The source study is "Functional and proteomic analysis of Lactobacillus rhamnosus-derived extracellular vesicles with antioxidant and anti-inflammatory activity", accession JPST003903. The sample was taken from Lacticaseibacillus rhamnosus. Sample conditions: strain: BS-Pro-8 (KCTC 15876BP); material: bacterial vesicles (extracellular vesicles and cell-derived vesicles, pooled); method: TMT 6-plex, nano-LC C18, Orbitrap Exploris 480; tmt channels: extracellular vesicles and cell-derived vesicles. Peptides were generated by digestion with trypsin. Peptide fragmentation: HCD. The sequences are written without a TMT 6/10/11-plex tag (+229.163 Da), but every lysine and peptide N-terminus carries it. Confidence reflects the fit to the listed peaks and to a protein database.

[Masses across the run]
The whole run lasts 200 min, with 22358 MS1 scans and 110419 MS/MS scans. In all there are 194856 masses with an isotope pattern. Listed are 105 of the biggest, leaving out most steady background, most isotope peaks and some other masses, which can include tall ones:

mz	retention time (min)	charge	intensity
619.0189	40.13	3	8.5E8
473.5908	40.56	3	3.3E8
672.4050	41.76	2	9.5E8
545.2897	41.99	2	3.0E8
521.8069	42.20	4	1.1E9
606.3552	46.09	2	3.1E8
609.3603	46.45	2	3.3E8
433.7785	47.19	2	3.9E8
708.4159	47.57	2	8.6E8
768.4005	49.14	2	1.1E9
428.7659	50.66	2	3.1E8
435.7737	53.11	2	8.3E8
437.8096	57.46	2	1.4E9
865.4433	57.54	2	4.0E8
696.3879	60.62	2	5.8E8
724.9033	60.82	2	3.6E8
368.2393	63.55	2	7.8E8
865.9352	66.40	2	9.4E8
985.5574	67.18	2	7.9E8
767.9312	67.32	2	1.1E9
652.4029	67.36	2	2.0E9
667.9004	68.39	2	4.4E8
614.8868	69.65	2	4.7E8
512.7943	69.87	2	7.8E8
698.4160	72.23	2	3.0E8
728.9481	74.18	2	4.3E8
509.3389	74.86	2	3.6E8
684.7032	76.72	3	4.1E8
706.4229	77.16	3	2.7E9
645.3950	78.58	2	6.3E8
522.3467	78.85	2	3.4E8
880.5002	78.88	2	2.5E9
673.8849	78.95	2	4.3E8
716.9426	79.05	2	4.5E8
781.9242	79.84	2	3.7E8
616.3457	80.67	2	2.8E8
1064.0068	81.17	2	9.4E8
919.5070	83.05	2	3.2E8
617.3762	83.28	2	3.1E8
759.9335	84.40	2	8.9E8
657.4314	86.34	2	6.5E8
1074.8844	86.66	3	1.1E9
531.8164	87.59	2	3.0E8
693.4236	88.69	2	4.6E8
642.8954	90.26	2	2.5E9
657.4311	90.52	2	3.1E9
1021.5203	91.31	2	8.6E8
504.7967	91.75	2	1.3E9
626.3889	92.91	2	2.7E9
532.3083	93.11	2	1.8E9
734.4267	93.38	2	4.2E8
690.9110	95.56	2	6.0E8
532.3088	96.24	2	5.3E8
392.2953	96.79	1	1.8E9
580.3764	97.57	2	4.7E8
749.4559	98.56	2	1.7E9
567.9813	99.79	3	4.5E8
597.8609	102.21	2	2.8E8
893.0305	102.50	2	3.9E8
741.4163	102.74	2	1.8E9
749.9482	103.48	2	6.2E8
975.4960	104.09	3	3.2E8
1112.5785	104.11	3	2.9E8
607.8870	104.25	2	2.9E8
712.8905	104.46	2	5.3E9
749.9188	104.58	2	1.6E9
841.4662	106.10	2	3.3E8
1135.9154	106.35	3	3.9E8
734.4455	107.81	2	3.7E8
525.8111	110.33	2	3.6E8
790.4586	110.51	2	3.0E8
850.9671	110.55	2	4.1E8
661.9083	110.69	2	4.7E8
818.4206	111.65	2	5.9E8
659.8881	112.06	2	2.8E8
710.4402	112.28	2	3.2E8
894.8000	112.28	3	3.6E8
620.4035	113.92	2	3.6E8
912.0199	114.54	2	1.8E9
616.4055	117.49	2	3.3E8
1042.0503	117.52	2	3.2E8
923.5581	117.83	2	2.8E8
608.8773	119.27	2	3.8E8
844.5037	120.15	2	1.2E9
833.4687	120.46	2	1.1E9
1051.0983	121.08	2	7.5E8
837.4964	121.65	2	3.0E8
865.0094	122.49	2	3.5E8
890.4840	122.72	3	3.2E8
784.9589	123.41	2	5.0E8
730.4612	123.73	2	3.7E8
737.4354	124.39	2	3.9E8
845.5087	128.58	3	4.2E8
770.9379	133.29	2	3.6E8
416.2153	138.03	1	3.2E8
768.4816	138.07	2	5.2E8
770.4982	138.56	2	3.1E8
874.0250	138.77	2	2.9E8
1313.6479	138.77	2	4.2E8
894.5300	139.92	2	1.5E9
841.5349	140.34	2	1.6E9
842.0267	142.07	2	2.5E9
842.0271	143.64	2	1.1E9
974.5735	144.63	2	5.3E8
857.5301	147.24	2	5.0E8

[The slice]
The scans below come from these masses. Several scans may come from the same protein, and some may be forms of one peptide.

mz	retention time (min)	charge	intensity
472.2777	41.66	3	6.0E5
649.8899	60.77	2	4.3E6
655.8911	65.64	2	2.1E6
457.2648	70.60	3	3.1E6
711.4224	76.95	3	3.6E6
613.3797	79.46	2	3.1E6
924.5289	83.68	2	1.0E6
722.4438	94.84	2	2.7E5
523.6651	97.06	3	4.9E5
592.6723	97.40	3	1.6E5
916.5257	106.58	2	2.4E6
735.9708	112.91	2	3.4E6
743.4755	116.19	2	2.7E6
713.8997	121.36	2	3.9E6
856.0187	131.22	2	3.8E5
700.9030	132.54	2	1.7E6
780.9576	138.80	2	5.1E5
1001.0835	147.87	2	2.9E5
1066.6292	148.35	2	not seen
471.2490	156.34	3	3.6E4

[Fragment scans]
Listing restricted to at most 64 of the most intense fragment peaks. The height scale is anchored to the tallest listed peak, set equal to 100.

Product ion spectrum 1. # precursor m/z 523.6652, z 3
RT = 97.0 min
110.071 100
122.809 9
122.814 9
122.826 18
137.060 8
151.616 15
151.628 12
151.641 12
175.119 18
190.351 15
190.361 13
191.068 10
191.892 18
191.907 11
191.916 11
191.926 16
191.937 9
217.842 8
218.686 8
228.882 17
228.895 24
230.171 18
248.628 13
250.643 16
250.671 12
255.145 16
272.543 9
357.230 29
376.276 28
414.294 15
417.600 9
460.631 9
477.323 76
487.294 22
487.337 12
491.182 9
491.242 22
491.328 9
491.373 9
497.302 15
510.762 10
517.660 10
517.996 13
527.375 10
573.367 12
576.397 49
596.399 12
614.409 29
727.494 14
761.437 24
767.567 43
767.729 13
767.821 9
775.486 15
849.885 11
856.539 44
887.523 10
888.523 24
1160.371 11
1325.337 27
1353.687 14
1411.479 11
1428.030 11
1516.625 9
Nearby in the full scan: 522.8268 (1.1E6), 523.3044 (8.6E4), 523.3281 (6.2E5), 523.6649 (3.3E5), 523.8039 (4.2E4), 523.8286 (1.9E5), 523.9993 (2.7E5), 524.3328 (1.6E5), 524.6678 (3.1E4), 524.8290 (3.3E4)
Matched peaks: imm H = 110.071, y2 = 477.323, y3 = 576.397, b6 = 856.539, b4 = 614.409, y4++ = 357.230, y1 = 376.276, intact tag = 230.171, b7++ = 497.302, b2 = 414.294, b5 = 727.494, p-NH3+++ = 517.996, b4-H2O = 596.399, b3 = 527.375, p-H2O+++ = 517.660
Potential peptides: {"ALISLEHVTK": 0.99}
From: ABC-type quaternary amine transporter (HWN39_07075, A0A7Y7QFS7)

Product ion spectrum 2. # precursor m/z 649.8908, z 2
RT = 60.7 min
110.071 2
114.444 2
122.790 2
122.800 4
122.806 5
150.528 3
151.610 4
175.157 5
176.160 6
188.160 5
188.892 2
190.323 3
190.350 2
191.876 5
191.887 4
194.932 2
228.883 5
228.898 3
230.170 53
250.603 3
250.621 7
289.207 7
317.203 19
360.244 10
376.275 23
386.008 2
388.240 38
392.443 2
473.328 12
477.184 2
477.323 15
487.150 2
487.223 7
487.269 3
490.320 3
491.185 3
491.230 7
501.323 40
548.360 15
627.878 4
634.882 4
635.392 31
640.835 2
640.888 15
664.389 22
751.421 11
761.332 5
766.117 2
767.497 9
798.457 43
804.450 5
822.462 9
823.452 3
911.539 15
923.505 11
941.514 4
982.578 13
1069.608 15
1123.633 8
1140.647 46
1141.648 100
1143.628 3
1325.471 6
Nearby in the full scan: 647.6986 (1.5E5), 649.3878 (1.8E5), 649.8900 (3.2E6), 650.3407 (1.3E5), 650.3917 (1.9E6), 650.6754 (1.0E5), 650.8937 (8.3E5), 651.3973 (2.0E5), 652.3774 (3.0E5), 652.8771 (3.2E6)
Matched peaks: intact tag = 230.170, y5 = 798.457, b3 = 501.323, b2 = 388.240, y4 = 635.392, y1 = 376.275, b4 = 664.389, b1 = 317.203, p-H2O++ = 640.888, y3 = 548.360, y2 = 477.323, y6 = 911.539, y7 = 982.578, a3 = 473.328, b5 = 751.421, b7 = 923.505, a2 = 360.244, b6 = 822.462, a1 = 289.207, b6-H2O = 804.450
Potential peptides: {"SAIYSATK": 0.99}
From: SDR family oxidoreductase (H0N82_04990, A0A853J2Y1)

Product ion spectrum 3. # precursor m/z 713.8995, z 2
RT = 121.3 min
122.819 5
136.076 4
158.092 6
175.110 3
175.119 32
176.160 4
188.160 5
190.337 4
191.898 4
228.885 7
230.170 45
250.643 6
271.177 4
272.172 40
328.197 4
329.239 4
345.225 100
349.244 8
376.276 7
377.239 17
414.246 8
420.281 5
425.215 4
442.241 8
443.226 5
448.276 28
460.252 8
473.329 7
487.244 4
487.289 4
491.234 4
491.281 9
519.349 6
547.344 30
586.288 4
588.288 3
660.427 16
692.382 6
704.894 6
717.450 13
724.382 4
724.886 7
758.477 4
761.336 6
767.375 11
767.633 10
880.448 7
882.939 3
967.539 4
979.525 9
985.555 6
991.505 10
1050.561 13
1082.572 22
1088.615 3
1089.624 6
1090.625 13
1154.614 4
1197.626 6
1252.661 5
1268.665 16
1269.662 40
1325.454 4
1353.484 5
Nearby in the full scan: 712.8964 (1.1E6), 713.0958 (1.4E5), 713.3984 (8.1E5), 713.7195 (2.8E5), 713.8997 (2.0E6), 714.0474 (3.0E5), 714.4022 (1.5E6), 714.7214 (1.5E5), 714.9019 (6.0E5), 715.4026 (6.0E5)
Matched peaks: y3 = 345.225, intact tag = 230.170, y1 = 175.119, b3 = 547.344, b2 = 448.276, b8 = 1082.572, b1 = 377.239, b4 = 660.427, b5 = 717.450, y10 = 1050.561, y7 = 767.375, y9 = 979.525, a1 = 349.244, y4-H2O = 442.241, y4 = 460.252, y8 = 880.448, a3 = 519.349, p-H2O++ = 704.894, y1-NH3 = 158.092, a2 = 420.281, y4-NH3 = 443.226, imm Y = 136.076, b7 = 967.539, y3-NH3 = 328.197, y2-NH3 = 271.177
Potential peptides: {"FAVIGYSN(deam)GLR": 0.99}
From: SDR family oxidoreductase (H0N82_04990, A0A853J2Y1)

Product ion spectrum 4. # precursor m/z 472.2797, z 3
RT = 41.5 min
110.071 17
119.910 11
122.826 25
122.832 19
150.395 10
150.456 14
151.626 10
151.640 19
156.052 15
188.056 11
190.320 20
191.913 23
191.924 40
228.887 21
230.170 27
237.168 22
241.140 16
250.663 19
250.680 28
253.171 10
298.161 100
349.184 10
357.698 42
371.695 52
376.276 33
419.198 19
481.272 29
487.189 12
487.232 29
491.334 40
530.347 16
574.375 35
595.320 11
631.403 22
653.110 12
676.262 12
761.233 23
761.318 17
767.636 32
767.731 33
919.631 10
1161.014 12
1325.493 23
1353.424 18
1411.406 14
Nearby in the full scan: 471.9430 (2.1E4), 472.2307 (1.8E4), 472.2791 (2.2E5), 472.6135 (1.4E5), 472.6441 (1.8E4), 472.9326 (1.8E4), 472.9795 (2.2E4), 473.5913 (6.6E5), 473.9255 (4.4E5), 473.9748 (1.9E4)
Matched peaks: b3++ = 298.161, b4++ = 371.695, y3 = 574.375, y1 = 376.276, b2 = 481.272, intact tag = 230.170, y2++ = 237.168, imm H = 110.071, b2++ = 241.140, b3 = 595.320
Potential peptides: {"NHNFVTPK": 0.85, "another sequence or form": 0.15}
From: LTA synthase family protein (CYJ91_03665, A0AAP8J1V3)

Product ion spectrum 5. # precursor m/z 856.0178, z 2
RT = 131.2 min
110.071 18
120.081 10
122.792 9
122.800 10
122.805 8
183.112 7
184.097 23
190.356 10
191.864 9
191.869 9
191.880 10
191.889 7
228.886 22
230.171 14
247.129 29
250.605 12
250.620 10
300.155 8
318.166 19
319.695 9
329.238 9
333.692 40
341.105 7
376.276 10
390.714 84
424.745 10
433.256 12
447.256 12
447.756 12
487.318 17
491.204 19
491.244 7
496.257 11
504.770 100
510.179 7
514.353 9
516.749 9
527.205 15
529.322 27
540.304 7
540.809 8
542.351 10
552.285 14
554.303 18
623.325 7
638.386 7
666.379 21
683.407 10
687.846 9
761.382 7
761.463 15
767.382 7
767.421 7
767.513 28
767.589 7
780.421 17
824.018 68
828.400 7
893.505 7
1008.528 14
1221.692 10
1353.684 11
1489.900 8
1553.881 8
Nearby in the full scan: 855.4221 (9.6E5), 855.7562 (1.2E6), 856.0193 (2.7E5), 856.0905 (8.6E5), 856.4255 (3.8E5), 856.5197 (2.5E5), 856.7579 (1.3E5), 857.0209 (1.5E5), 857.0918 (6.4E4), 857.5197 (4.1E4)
Matched peaks: nothing assigned
Potential peptides: unknown

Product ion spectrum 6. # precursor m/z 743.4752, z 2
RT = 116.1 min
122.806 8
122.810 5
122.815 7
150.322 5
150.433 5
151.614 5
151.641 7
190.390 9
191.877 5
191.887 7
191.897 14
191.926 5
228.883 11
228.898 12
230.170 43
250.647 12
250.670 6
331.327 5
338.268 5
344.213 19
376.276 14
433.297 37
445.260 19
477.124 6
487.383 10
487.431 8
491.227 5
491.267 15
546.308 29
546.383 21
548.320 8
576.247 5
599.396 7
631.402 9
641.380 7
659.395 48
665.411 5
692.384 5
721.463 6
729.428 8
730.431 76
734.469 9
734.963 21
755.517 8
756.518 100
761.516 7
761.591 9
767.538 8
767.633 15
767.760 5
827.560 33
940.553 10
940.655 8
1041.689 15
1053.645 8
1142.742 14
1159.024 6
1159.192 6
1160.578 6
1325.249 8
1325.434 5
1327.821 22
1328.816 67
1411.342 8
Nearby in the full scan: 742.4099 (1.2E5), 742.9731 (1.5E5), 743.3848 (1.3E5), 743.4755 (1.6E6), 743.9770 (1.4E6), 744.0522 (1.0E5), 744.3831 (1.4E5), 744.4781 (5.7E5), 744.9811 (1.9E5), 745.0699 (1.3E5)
Matched peaks: y5 = 756.518, b5 = 730.431, b4 = 659.395, intact tag = 230.170, y2 = 433.297, y6 = 827.560, b3 = 546.308, y3 = 546.383, p-NH3++ = 734.963, b2 = 445.260, b1 = 344.213, y8 = 1041.689, y1 = 376.276, y9 = 1142.742, a4 = 631.402, p-H2O++ = 734.469, b8 = 1053.645, b4-H2O = 641.380
Potential peptides: {"NTTLAPLLGK": 0.99}
From: LTA synthase family protein (CYJ91_03665, A0AAP8J1V3)

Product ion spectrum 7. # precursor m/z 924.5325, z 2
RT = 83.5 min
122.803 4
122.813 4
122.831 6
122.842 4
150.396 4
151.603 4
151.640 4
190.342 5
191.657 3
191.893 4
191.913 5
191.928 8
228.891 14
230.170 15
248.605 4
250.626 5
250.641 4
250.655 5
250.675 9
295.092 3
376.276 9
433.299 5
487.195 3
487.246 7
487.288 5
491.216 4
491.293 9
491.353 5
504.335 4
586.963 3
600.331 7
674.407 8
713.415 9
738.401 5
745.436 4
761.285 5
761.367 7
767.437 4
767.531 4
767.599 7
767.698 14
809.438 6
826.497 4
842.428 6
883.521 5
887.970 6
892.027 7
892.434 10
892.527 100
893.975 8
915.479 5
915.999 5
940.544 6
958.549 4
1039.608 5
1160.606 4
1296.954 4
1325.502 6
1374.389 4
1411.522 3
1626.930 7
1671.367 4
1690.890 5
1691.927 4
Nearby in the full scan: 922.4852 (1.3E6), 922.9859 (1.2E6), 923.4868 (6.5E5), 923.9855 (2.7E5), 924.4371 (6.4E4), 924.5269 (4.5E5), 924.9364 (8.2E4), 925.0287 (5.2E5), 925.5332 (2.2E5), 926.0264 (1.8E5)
Matched peaks: p-CH4SO++ = 892.527, intact tag = 230.170, y1 = 376.276, b5 = 713.415, y5-CH4SO = 674.407, b4 = 600.331, b7 = 940.544, y6 = 809.438, y5 = 738.401, y2 = 433.299, b8 = 1039.608, b6 = 826.497, y8-CH4SO = 958.549, y3 = 504.335, y6-CH4SO = 745.436
Potential peptides: {"GQGQIINVASM(ox)AGK": 0.90}
From: SDR family oxidoreductase (H0N82_04990, A0A853J2Y1)

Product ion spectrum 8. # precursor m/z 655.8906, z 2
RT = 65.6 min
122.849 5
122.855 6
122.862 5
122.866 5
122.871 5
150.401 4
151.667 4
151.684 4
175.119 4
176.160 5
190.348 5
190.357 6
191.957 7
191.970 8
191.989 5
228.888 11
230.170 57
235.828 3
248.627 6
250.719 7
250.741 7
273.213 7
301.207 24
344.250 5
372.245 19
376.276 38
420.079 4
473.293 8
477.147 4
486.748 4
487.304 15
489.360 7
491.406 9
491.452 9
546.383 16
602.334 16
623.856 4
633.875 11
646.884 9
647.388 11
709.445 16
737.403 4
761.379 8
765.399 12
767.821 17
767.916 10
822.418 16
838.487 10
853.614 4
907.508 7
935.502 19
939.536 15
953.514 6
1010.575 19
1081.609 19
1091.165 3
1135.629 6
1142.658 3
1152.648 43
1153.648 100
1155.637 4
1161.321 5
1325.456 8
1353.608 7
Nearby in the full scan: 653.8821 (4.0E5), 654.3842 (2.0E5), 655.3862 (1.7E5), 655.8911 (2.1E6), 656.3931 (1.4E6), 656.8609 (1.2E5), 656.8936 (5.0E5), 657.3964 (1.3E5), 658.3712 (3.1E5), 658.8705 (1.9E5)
Matched peaks: intact tag = 230.170, y1 = 376.276, b1 = 301.207, y7 = 1010.575, b2 = 372.245, b7 = 935.502, b4 = 602.334, y4 = 709.445, y3 = 546.383, b6 = 822.418, y6 = 939.536, b5 = 765.399, p-H2O++ 13C = 647.388, y5 = 838.487, p-H2O++ = 646.884, b3 = 473.293, a7 = 907.508, a1 = 273.213, y2 = 489.360, a2 = 344.250, a5 = 737.403
Potential peptides: {"AATEYGIK": 0.99}
From: LTA synthase family protein (CYJ91_03665, A0AAP8J1V3)

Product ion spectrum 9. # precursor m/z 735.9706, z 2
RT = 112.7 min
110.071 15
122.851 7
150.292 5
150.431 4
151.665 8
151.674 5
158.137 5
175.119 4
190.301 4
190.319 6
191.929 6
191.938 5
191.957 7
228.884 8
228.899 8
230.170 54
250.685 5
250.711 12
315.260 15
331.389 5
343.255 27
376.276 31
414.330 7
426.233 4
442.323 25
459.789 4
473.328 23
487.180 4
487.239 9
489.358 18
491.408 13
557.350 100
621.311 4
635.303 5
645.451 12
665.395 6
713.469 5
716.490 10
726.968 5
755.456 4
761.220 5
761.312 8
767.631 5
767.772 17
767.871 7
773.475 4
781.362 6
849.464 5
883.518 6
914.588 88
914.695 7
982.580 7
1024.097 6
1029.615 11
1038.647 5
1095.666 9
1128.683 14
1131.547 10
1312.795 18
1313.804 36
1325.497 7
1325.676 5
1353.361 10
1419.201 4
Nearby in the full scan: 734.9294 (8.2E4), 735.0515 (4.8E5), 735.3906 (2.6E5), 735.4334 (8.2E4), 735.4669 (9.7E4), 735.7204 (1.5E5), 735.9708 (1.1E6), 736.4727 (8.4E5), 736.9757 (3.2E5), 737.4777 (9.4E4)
Matched peaks: b3 = 557.350, y7 = 914.588, intact tag = 230.170, y1 = 376.276, b1 = 343.255, b2 = 442.323, y2 = 489.358, a1 = 315.260, y9 = 1128.683, y4 = 645.451, y8 = 1029.615, y5 = 716.490, b9 = 1095.666, b8 = 982.580, a2 = 414.330, b7 = 883.518, p-H2O++ = 726.968, b5 = 755.456, int. PTAGV = 426.233
Potential peptides: {"LVDPTAGVIK": 0.99}
From: ABC-type quaternary amine transporter (HWN39_07075, A0A7Y7QFS7)

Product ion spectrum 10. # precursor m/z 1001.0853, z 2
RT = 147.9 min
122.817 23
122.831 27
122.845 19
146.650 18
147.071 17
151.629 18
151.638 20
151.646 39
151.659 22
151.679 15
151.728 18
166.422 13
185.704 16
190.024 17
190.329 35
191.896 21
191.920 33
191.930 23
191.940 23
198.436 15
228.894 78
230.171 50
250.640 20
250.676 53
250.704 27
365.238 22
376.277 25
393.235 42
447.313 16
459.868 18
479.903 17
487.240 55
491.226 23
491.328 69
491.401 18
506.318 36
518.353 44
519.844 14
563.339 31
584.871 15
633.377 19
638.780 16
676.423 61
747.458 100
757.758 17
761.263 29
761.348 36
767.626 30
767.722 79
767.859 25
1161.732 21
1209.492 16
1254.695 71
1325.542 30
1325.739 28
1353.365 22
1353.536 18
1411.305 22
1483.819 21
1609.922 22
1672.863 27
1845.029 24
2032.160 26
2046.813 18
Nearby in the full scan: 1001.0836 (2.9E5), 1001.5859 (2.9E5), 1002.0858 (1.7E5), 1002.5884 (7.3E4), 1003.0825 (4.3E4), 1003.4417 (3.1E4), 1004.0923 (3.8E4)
Matched peaks: b5 = 747.458, y9 = 1254.695, b4 = 676.423, intact tag = 230.171, y3 = 518.353, b1 = 393.235, b2 = 506.318, b3 = 563.339, y10 = 1325.739, y1 = 376.277, a1 = 365.238, b11 = 1483.819, y4 = 633.377, y2 = 447.313
Potential peptides: {"YLGLAPFTIYDAAK": 0.90}
From: LTA synthase family protein (CYJ91_03665, A0AAP8J1V3)

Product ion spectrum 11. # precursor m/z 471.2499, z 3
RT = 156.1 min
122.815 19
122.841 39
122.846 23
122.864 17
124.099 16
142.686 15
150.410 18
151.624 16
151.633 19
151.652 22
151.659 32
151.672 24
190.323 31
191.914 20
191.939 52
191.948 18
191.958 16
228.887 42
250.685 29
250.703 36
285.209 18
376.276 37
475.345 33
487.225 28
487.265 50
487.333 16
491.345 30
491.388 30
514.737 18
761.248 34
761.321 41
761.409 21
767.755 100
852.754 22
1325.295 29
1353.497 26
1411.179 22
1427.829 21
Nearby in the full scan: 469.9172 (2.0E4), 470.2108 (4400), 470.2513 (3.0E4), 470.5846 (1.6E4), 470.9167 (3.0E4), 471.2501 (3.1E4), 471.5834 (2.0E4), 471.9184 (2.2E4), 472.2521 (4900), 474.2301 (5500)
Matched peaks: nothing assigned
Potential peptides: no peptide assigned

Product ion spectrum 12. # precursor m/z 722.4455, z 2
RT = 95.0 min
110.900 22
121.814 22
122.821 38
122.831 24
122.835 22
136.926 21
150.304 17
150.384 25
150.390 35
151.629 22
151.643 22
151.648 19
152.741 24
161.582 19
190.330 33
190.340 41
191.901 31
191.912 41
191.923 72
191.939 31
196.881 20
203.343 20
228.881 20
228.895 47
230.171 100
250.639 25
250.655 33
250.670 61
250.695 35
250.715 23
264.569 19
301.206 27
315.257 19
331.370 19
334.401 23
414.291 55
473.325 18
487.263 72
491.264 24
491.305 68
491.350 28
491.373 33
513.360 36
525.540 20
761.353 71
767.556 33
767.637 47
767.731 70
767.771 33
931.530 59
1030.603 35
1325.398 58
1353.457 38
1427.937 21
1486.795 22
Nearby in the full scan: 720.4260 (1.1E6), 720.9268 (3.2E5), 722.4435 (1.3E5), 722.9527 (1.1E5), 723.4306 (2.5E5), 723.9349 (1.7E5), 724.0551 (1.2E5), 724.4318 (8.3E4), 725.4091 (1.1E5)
Matched peaks: intact tag = 230.171, y6 = 931.530, b2 = 414.291, b3 = 513.360, y7 = 1030.603, b1 = 301.206
Potential peptides: {"AIVPESIEK": 0.30, "another sequence or form": 0.70}
From: Uncharacterized protein (HWN39_06920, A0A7Y7QFP9), if the peptide is right

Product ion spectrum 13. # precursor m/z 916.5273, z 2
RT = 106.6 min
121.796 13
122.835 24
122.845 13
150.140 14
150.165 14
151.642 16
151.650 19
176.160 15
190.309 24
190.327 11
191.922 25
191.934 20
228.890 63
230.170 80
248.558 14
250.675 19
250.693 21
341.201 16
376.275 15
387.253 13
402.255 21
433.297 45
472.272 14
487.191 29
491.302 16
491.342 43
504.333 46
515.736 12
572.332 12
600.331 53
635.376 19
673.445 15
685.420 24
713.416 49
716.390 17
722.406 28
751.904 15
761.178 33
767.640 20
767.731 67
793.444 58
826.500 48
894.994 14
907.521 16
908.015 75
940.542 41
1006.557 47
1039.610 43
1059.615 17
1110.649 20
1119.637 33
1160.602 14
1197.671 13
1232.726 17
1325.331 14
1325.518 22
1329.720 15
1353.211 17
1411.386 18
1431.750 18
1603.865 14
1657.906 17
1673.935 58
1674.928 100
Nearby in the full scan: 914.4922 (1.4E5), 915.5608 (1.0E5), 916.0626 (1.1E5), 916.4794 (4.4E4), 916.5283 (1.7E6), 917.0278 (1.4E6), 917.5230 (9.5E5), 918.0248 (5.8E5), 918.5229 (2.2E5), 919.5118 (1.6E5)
Against scan 7, this peptide measures about 16.01 Da lighter. Shared peaks include that scan's b4, b5, b6, b7, b8, y1, y2 and y3. Shifted by that mass: scan 7's y5 to 722.406, y6 to 793.444.
Matched peaks: intact tag = 230.170, p-NH3++ = 908.015, y6 = 793.444, b4 = 600.331, b5 = 713.416, b6 = 826.500, y8 = 1006.557, y3 = 504.333, y2 = 433.297, b8 = 1039.610, b7 = 940.542, y9 = 1119.637, y5 = 722.406, a5 = 685.420, b9 = 1110.649, y4 = 635.376, y10 = 1232.726, p-H2O++ = 907.521, y1 = 376.275, b3 = 472.272, b10 = 1197.671, a2 = 387.253, a4 = 572.332
Potential peptides: {"GQGQIINVASMAGK": 0.99}
From: SDR family oxidoreductase (H0N82_04990, A0A853J2Y1)

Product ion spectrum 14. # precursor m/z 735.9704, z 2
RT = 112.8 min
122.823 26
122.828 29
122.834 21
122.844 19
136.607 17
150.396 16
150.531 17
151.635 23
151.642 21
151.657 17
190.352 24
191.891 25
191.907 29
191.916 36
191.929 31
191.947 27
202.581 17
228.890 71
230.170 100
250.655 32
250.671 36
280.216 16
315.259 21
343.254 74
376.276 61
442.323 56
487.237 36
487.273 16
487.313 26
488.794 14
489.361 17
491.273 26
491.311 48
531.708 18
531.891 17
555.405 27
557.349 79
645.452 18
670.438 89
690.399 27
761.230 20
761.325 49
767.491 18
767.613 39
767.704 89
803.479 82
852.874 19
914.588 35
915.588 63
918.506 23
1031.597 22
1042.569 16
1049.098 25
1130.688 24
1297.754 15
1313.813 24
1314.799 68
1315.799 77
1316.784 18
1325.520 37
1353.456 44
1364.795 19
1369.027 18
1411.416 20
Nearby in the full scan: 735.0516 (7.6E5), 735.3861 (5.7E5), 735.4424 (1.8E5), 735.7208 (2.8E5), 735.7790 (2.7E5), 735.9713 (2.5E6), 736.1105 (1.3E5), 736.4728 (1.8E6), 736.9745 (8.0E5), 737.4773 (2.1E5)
The same precursor as scan 9 and at about the same time. Recurring here: that scan's b1, b2, b3, y1, y2, y4 and y7.
Matched peaks: intact tag = 230.170, b3 = 557.349, b1 = 343.254, y1 = 376.276, b2 = 442.323, y7 = 914.588, a1 = 315.259, y4 = 645.452, y2 = 489.361
Potential peptides: {"LVDPTAGVIK": 0.98}
From: ABC-type quaternary amine transporter (HWN39_07075, A0A7Y7QFS7)

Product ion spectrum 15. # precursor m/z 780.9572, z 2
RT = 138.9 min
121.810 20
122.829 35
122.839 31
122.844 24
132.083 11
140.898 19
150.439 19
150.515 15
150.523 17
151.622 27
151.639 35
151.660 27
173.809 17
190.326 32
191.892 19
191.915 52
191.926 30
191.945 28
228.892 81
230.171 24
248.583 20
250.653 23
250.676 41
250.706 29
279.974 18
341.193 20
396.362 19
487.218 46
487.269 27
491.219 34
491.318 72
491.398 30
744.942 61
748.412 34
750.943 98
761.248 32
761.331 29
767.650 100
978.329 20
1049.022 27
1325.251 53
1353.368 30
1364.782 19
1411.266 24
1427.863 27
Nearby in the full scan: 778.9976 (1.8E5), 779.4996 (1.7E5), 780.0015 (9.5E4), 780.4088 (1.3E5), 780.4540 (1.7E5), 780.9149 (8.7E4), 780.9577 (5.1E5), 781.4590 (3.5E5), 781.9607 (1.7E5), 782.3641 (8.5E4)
Matched peaks: nothing assigned
Potential peptides: unassigned

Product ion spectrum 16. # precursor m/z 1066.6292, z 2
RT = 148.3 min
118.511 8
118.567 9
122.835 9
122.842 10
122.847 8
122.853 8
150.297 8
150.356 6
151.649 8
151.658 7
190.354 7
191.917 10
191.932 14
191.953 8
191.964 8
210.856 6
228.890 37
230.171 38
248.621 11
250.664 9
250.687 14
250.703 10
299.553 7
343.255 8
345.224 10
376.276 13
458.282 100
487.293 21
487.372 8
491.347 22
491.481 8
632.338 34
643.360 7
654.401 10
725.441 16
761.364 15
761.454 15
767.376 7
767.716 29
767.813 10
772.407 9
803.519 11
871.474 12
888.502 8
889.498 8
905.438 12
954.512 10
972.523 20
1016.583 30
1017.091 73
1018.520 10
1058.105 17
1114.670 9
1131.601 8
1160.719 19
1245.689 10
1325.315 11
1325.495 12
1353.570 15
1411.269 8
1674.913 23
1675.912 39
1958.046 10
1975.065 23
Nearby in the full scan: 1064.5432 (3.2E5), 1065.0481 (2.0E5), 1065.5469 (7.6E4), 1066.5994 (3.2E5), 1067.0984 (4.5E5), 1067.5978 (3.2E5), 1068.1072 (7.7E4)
Matched peaks: b2 = 458.282, intact tag = 230.171, b7 = 972.523, y8 = 1160.719, p-NH3++ = 1058.105, y1 = 376.276, b6 = 871.474, y5 = 803.519, b7-H2O = 954.512, b5 = 772.407, b1 = 343.255, b4 = 643.360
Potential peptides: {"IDGQEVTPFLNSLLK": 0.50, "IDGQEVTPFLNSLIK": 0.50}
These differ only by I and L, which have the same mass.
From: LTA synthase family protein (CYJ91_03665, A0AAP8J1V3)

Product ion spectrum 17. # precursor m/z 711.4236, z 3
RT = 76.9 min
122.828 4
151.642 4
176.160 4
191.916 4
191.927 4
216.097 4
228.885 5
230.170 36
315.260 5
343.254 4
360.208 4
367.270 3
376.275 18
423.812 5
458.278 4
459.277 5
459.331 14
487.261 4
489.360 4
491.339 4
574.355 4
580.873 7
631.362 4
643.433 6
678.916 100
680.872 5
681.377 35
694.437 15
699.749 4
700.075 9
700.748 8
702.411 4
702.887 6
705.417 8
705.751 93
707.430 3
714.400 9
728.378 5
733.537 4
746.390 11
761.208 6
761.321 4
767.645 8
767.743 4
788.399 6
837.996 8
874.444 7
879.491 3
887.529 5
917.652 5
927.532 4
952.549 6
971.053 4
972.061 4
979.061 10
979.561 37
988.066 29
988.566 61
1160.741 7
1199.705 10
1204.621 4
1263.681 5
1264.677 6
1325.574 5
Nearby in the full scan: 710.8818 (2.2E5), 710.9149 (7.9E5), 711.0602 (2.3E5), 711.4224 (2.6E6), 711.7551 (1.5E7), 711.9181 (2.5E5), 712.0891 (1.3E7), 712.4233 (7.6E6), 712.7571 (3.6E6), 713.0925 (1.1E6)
Matched peaks: p-NH3+++ = 705.751, intact tag = 230.170, y1 = 376.275, y13++ = 837.996, p-H2O+++ = 705.417, y8 = 1160.741, y8++ = 580.873, a1 = 315.260, y2 = 489.360, b1 = 343.254, b2 = 458.278
Potential peptides: {"IDGQEVTPFLNSLLK": 0.35, "IDGQEVTPFLNSLIK": 0.35, "another sequence or form": 0.30}
These differ only by I and L, which have the same mass.
From: LTA synthase family protein (CYJ91_03665, A0AAP8J1V3), if the peptide is right

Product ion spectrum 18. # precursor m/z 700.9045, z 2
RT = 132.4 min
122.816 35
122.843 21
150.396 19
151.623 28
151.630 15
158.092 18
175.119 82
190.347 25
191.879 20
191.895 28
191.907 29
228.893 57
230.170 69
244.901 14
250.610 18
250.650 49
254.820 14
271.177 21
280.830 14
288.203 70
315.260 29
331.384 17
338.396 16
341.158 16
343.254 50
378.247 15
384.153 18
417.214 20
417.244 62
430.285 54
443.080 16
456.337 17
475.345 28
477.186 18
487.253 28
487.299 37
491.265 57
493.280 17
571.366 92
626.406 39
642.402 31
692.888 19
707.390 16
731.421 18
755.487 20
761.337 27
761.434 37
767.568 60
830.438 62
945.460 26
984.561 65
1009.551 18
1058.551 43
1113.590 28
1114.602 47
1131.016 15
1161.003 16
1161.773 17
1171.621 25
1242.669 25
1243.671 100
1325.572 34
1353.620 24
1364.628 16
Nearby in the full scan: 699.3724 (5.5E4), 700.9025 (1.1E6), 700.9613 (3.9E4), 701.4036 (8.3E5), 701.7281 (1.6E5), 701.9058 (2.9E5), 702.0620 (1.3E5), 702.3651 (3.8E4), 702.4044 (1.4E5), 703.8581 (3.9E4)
Matched peaks: b3 = 571.366, y1 = 175.119, y2 = 288.203, intact tag = 230.170, b7 = 984.561, y3 = 417.244, y7 = 830.438, b1 = 343.254, y9 = 1058.551, b4 = 642.402, a1 = 315.260, b8 = 1113.590, y8 = 945.460, y2-NH3 = 271.177, b5 = 755.487, y1-NH3 = 158.092, b2 = 456.337
Potential peptides: {"LLDAINDELR": 0.99}
From: Uncharacterized protein (BWR10_03275, A0A508YLA2)

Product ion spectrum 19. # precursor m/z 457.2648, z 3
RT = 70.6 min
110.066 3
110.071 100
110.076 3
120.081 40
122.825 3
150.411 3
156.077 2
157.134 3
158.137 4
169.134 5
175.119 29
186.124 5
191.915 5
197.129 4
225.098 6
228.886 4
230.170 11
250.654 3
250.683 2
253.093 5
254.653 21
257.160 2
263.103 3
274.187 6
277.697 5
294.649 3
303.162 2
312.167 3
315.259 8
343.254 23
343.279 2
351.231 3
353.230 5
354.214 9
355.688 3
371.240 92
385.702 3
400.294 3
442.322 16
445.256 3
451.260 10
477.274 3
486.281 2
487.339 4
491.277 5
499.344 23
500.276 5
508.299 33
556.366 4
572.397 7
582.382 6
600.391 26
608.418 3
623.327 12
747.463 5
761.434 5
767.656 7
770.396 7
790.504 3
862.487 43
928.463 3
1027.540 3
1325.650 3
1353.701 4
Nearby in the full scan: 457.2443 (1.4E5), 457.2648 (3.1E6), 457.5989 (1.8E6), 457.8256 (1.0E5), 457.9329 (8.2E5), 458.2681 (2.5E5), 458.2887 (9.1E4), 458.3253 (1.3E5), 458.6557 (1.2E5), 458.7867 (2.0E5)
Matched peaks: imm H = 110.071, y3 = 371.240, b6 = 862.487, imm F = 120.081, y4 = 508.299, y1 = 175.119, b4 = 600.391, b1 = 343.254, b3 = 499.344, y4++ = 254.653, b2 = 442.322, y5 = 623.327, intact tag = 230.170, p-H2O+++ = 451.260, y3-NH3 = 354.214, a1 = 315.259, a4 = 572.397, y6 = 770.396, y2 = 274.187, b4-H2O = 582.382, int. DH-CO = 225.098, b7++ = 500.276, int. DH = 253.093, y4-NH3 = 491.277, int. PV-CO = 169.134, y3-H2O = 353.230, b5 = 747.463, y3++ = 186.124, int. PV = 197.129, y8 = 928.463, int. FD = 263.103, y5++ = 312.167, y6++ = 385.702, y9 = 1027.540, y5-H2O++ = 303.162, y2-NH3 = 257.160
Potential peptides: {"IVGTFDHPVR": 0.99}
From: SDR family oxidoreductase (H0N82_04990, A0A853J2Y1)

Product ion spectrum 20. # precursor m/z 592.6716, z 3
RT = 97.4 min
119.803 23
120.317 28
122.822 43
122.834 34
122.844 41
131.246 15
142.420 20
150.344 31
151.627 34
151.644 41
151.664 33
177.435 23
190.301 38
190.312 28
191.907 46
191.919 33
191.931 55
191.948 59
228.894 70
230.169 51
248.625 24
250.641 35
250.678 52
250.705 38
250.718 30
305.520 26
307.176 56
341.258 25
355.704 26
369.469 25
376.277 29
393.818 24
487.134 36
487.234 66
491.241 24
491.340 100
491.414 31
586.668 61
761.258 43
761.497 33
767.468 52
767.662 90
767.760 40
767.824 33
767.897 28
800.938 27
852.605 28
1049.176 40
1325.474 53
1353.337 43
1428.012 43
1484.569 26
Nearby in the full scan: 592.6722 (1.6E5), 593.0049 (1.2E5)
Matched peaks: nothing assigned
Potential peptides: no peptide assigned

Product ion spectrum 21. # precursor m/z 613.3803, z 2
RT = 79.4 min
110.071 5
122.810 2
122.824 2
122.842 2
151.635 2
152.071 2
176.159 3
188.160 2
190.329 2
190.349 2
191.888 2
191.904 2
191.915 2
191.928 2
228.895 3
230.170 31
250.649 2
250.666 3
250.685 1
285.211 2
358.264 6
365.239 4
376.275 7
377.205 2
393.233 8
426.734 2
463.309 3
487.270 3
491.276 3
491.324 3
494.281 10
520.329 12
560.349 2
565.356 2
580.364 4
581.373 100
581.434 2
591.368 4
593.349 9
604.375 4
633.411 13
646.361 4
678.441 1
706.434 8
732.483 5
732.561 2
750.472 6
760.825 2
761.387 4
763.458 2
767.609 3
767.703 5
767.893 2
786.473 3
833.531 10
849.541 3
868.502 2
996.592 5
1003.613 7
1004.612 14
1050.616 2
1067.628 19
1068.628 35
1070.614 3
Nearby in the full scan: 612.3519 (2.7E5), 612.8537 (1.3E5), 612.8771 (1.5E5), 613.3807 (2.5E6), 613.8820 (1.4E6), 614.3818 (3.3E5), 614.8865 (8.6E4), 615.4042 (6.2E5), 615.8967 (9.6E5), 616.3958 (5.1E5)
Matched peaks: intact tag = 230.170, y4 = 633.411, y3 = 520.329, y6 = 833.531, b2 = 494.281, b3 = 593.349, b1 = 393.233, b4 = 706.434, y1 = 376.275, y1-H2O = 358.264, y5 = 732.483, a1 = 365.239, p-H2O++ = 604.375, y2 = 463.309, b5 = 763.458, a3 = 565.356, a4 = 678.441
Potential peptides: {"YTVLGSK": 0.99}
From: LTA synthase family protein (CYJ91_03665, A0AAP8J1V3)

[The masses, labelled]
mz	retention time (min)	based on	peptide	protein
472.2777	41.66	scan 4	NHNFVTPK	LTA synthase family protein (A0AAP8J1V3)
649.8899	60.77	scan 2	SAIYSATK	SDR family oxidoreductase (A0A853J2Y1)
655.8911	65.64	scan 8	AATEYGIK	LTA synthase family protein (A0AAP8J1V3)
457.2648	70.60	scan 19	IVGTFDHPVR	SDR family oxidoreductase (A0A853J2Y1)
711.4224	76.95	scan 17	IDGQEVTPFLNSLLK (only a guess)	LTA synthase family protein (A0AAP8J1V3), if the peptide is right
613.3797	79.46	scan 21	YTVLGSK	LTA synthase family protein (A0AAP8J1V3)
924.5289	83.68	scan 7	GQGQIINVASM(ox)AGK	SDR family oxidoreductase (A0A853J2Y1)
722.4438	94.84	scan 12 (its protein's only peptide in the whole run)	AIVPESIEK (only a guess)	Uncharacterized protein (A0A7Y7QFP9), if the peptide is right (rests on one peptide)
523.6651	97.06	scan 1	ALISLEHVTK	ABC-type quaternary amine transporter (A0A7Y7QFS7)
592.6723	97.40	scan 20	not assigned	-
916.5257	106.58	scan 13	GQGQIINVASMAGK	SDR family oxidoreductase (A0A853J2Y1)
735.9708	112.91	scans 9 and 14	LVDPTAGVIK	ABC-type quaternary amine transporter (A0A7Y7QFS7)
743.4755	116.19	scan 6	NTTLAPLLGK	LTA synthase family protein (A0AAP8J1V3)
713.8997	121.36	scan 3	FAVIGYSN(deam)GLR	SDR family oxidoreductase (A0A853J2Y1)
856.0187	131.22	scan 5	not assigned	-
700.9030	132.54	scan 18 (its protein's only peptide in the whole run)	LLDAINDELR	Uncharacterized protein (A0A508YLA2) (rests on one peptide)
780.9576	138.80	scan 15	not assigned	-
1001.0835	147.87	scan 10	YLGLAPFTIYDAAK	LTA synthase family protein (A0AAP8J1V3)
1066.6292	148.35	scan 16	IDGQEVTPFLNSLLK (I or L uncertain)	LTA synthase family protein (A0AAP8J1V3)
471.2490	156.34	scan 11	not assigned	-

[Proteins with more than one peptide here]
- Scans 1, 9 and 14: 2 peptides of ABC-type quaternary amine transporter (HWN39_07075, A0A7Y7QFS7). These scans cover residues 2-11 and 52-61 of its 319 residues.
- Scans 2, 3, 7, 13 and 19: 4 peptides of SDR family oxidoreductase (H0N82_04990, A0A853J2Y1). These scans cover residues 133-146, 152-170 and 219-228 of its 261 residues.
- Scans 4, 6, 8, 10, 16 and 21: 6 peptides of LTA synthase family protein (CYJ91_03665, A0AAP8J1V3). These scans cover residues 221-234, 294-308, 408-415, 512-521 and 595-609 of its 752 residues. Scan 17 may belong here too.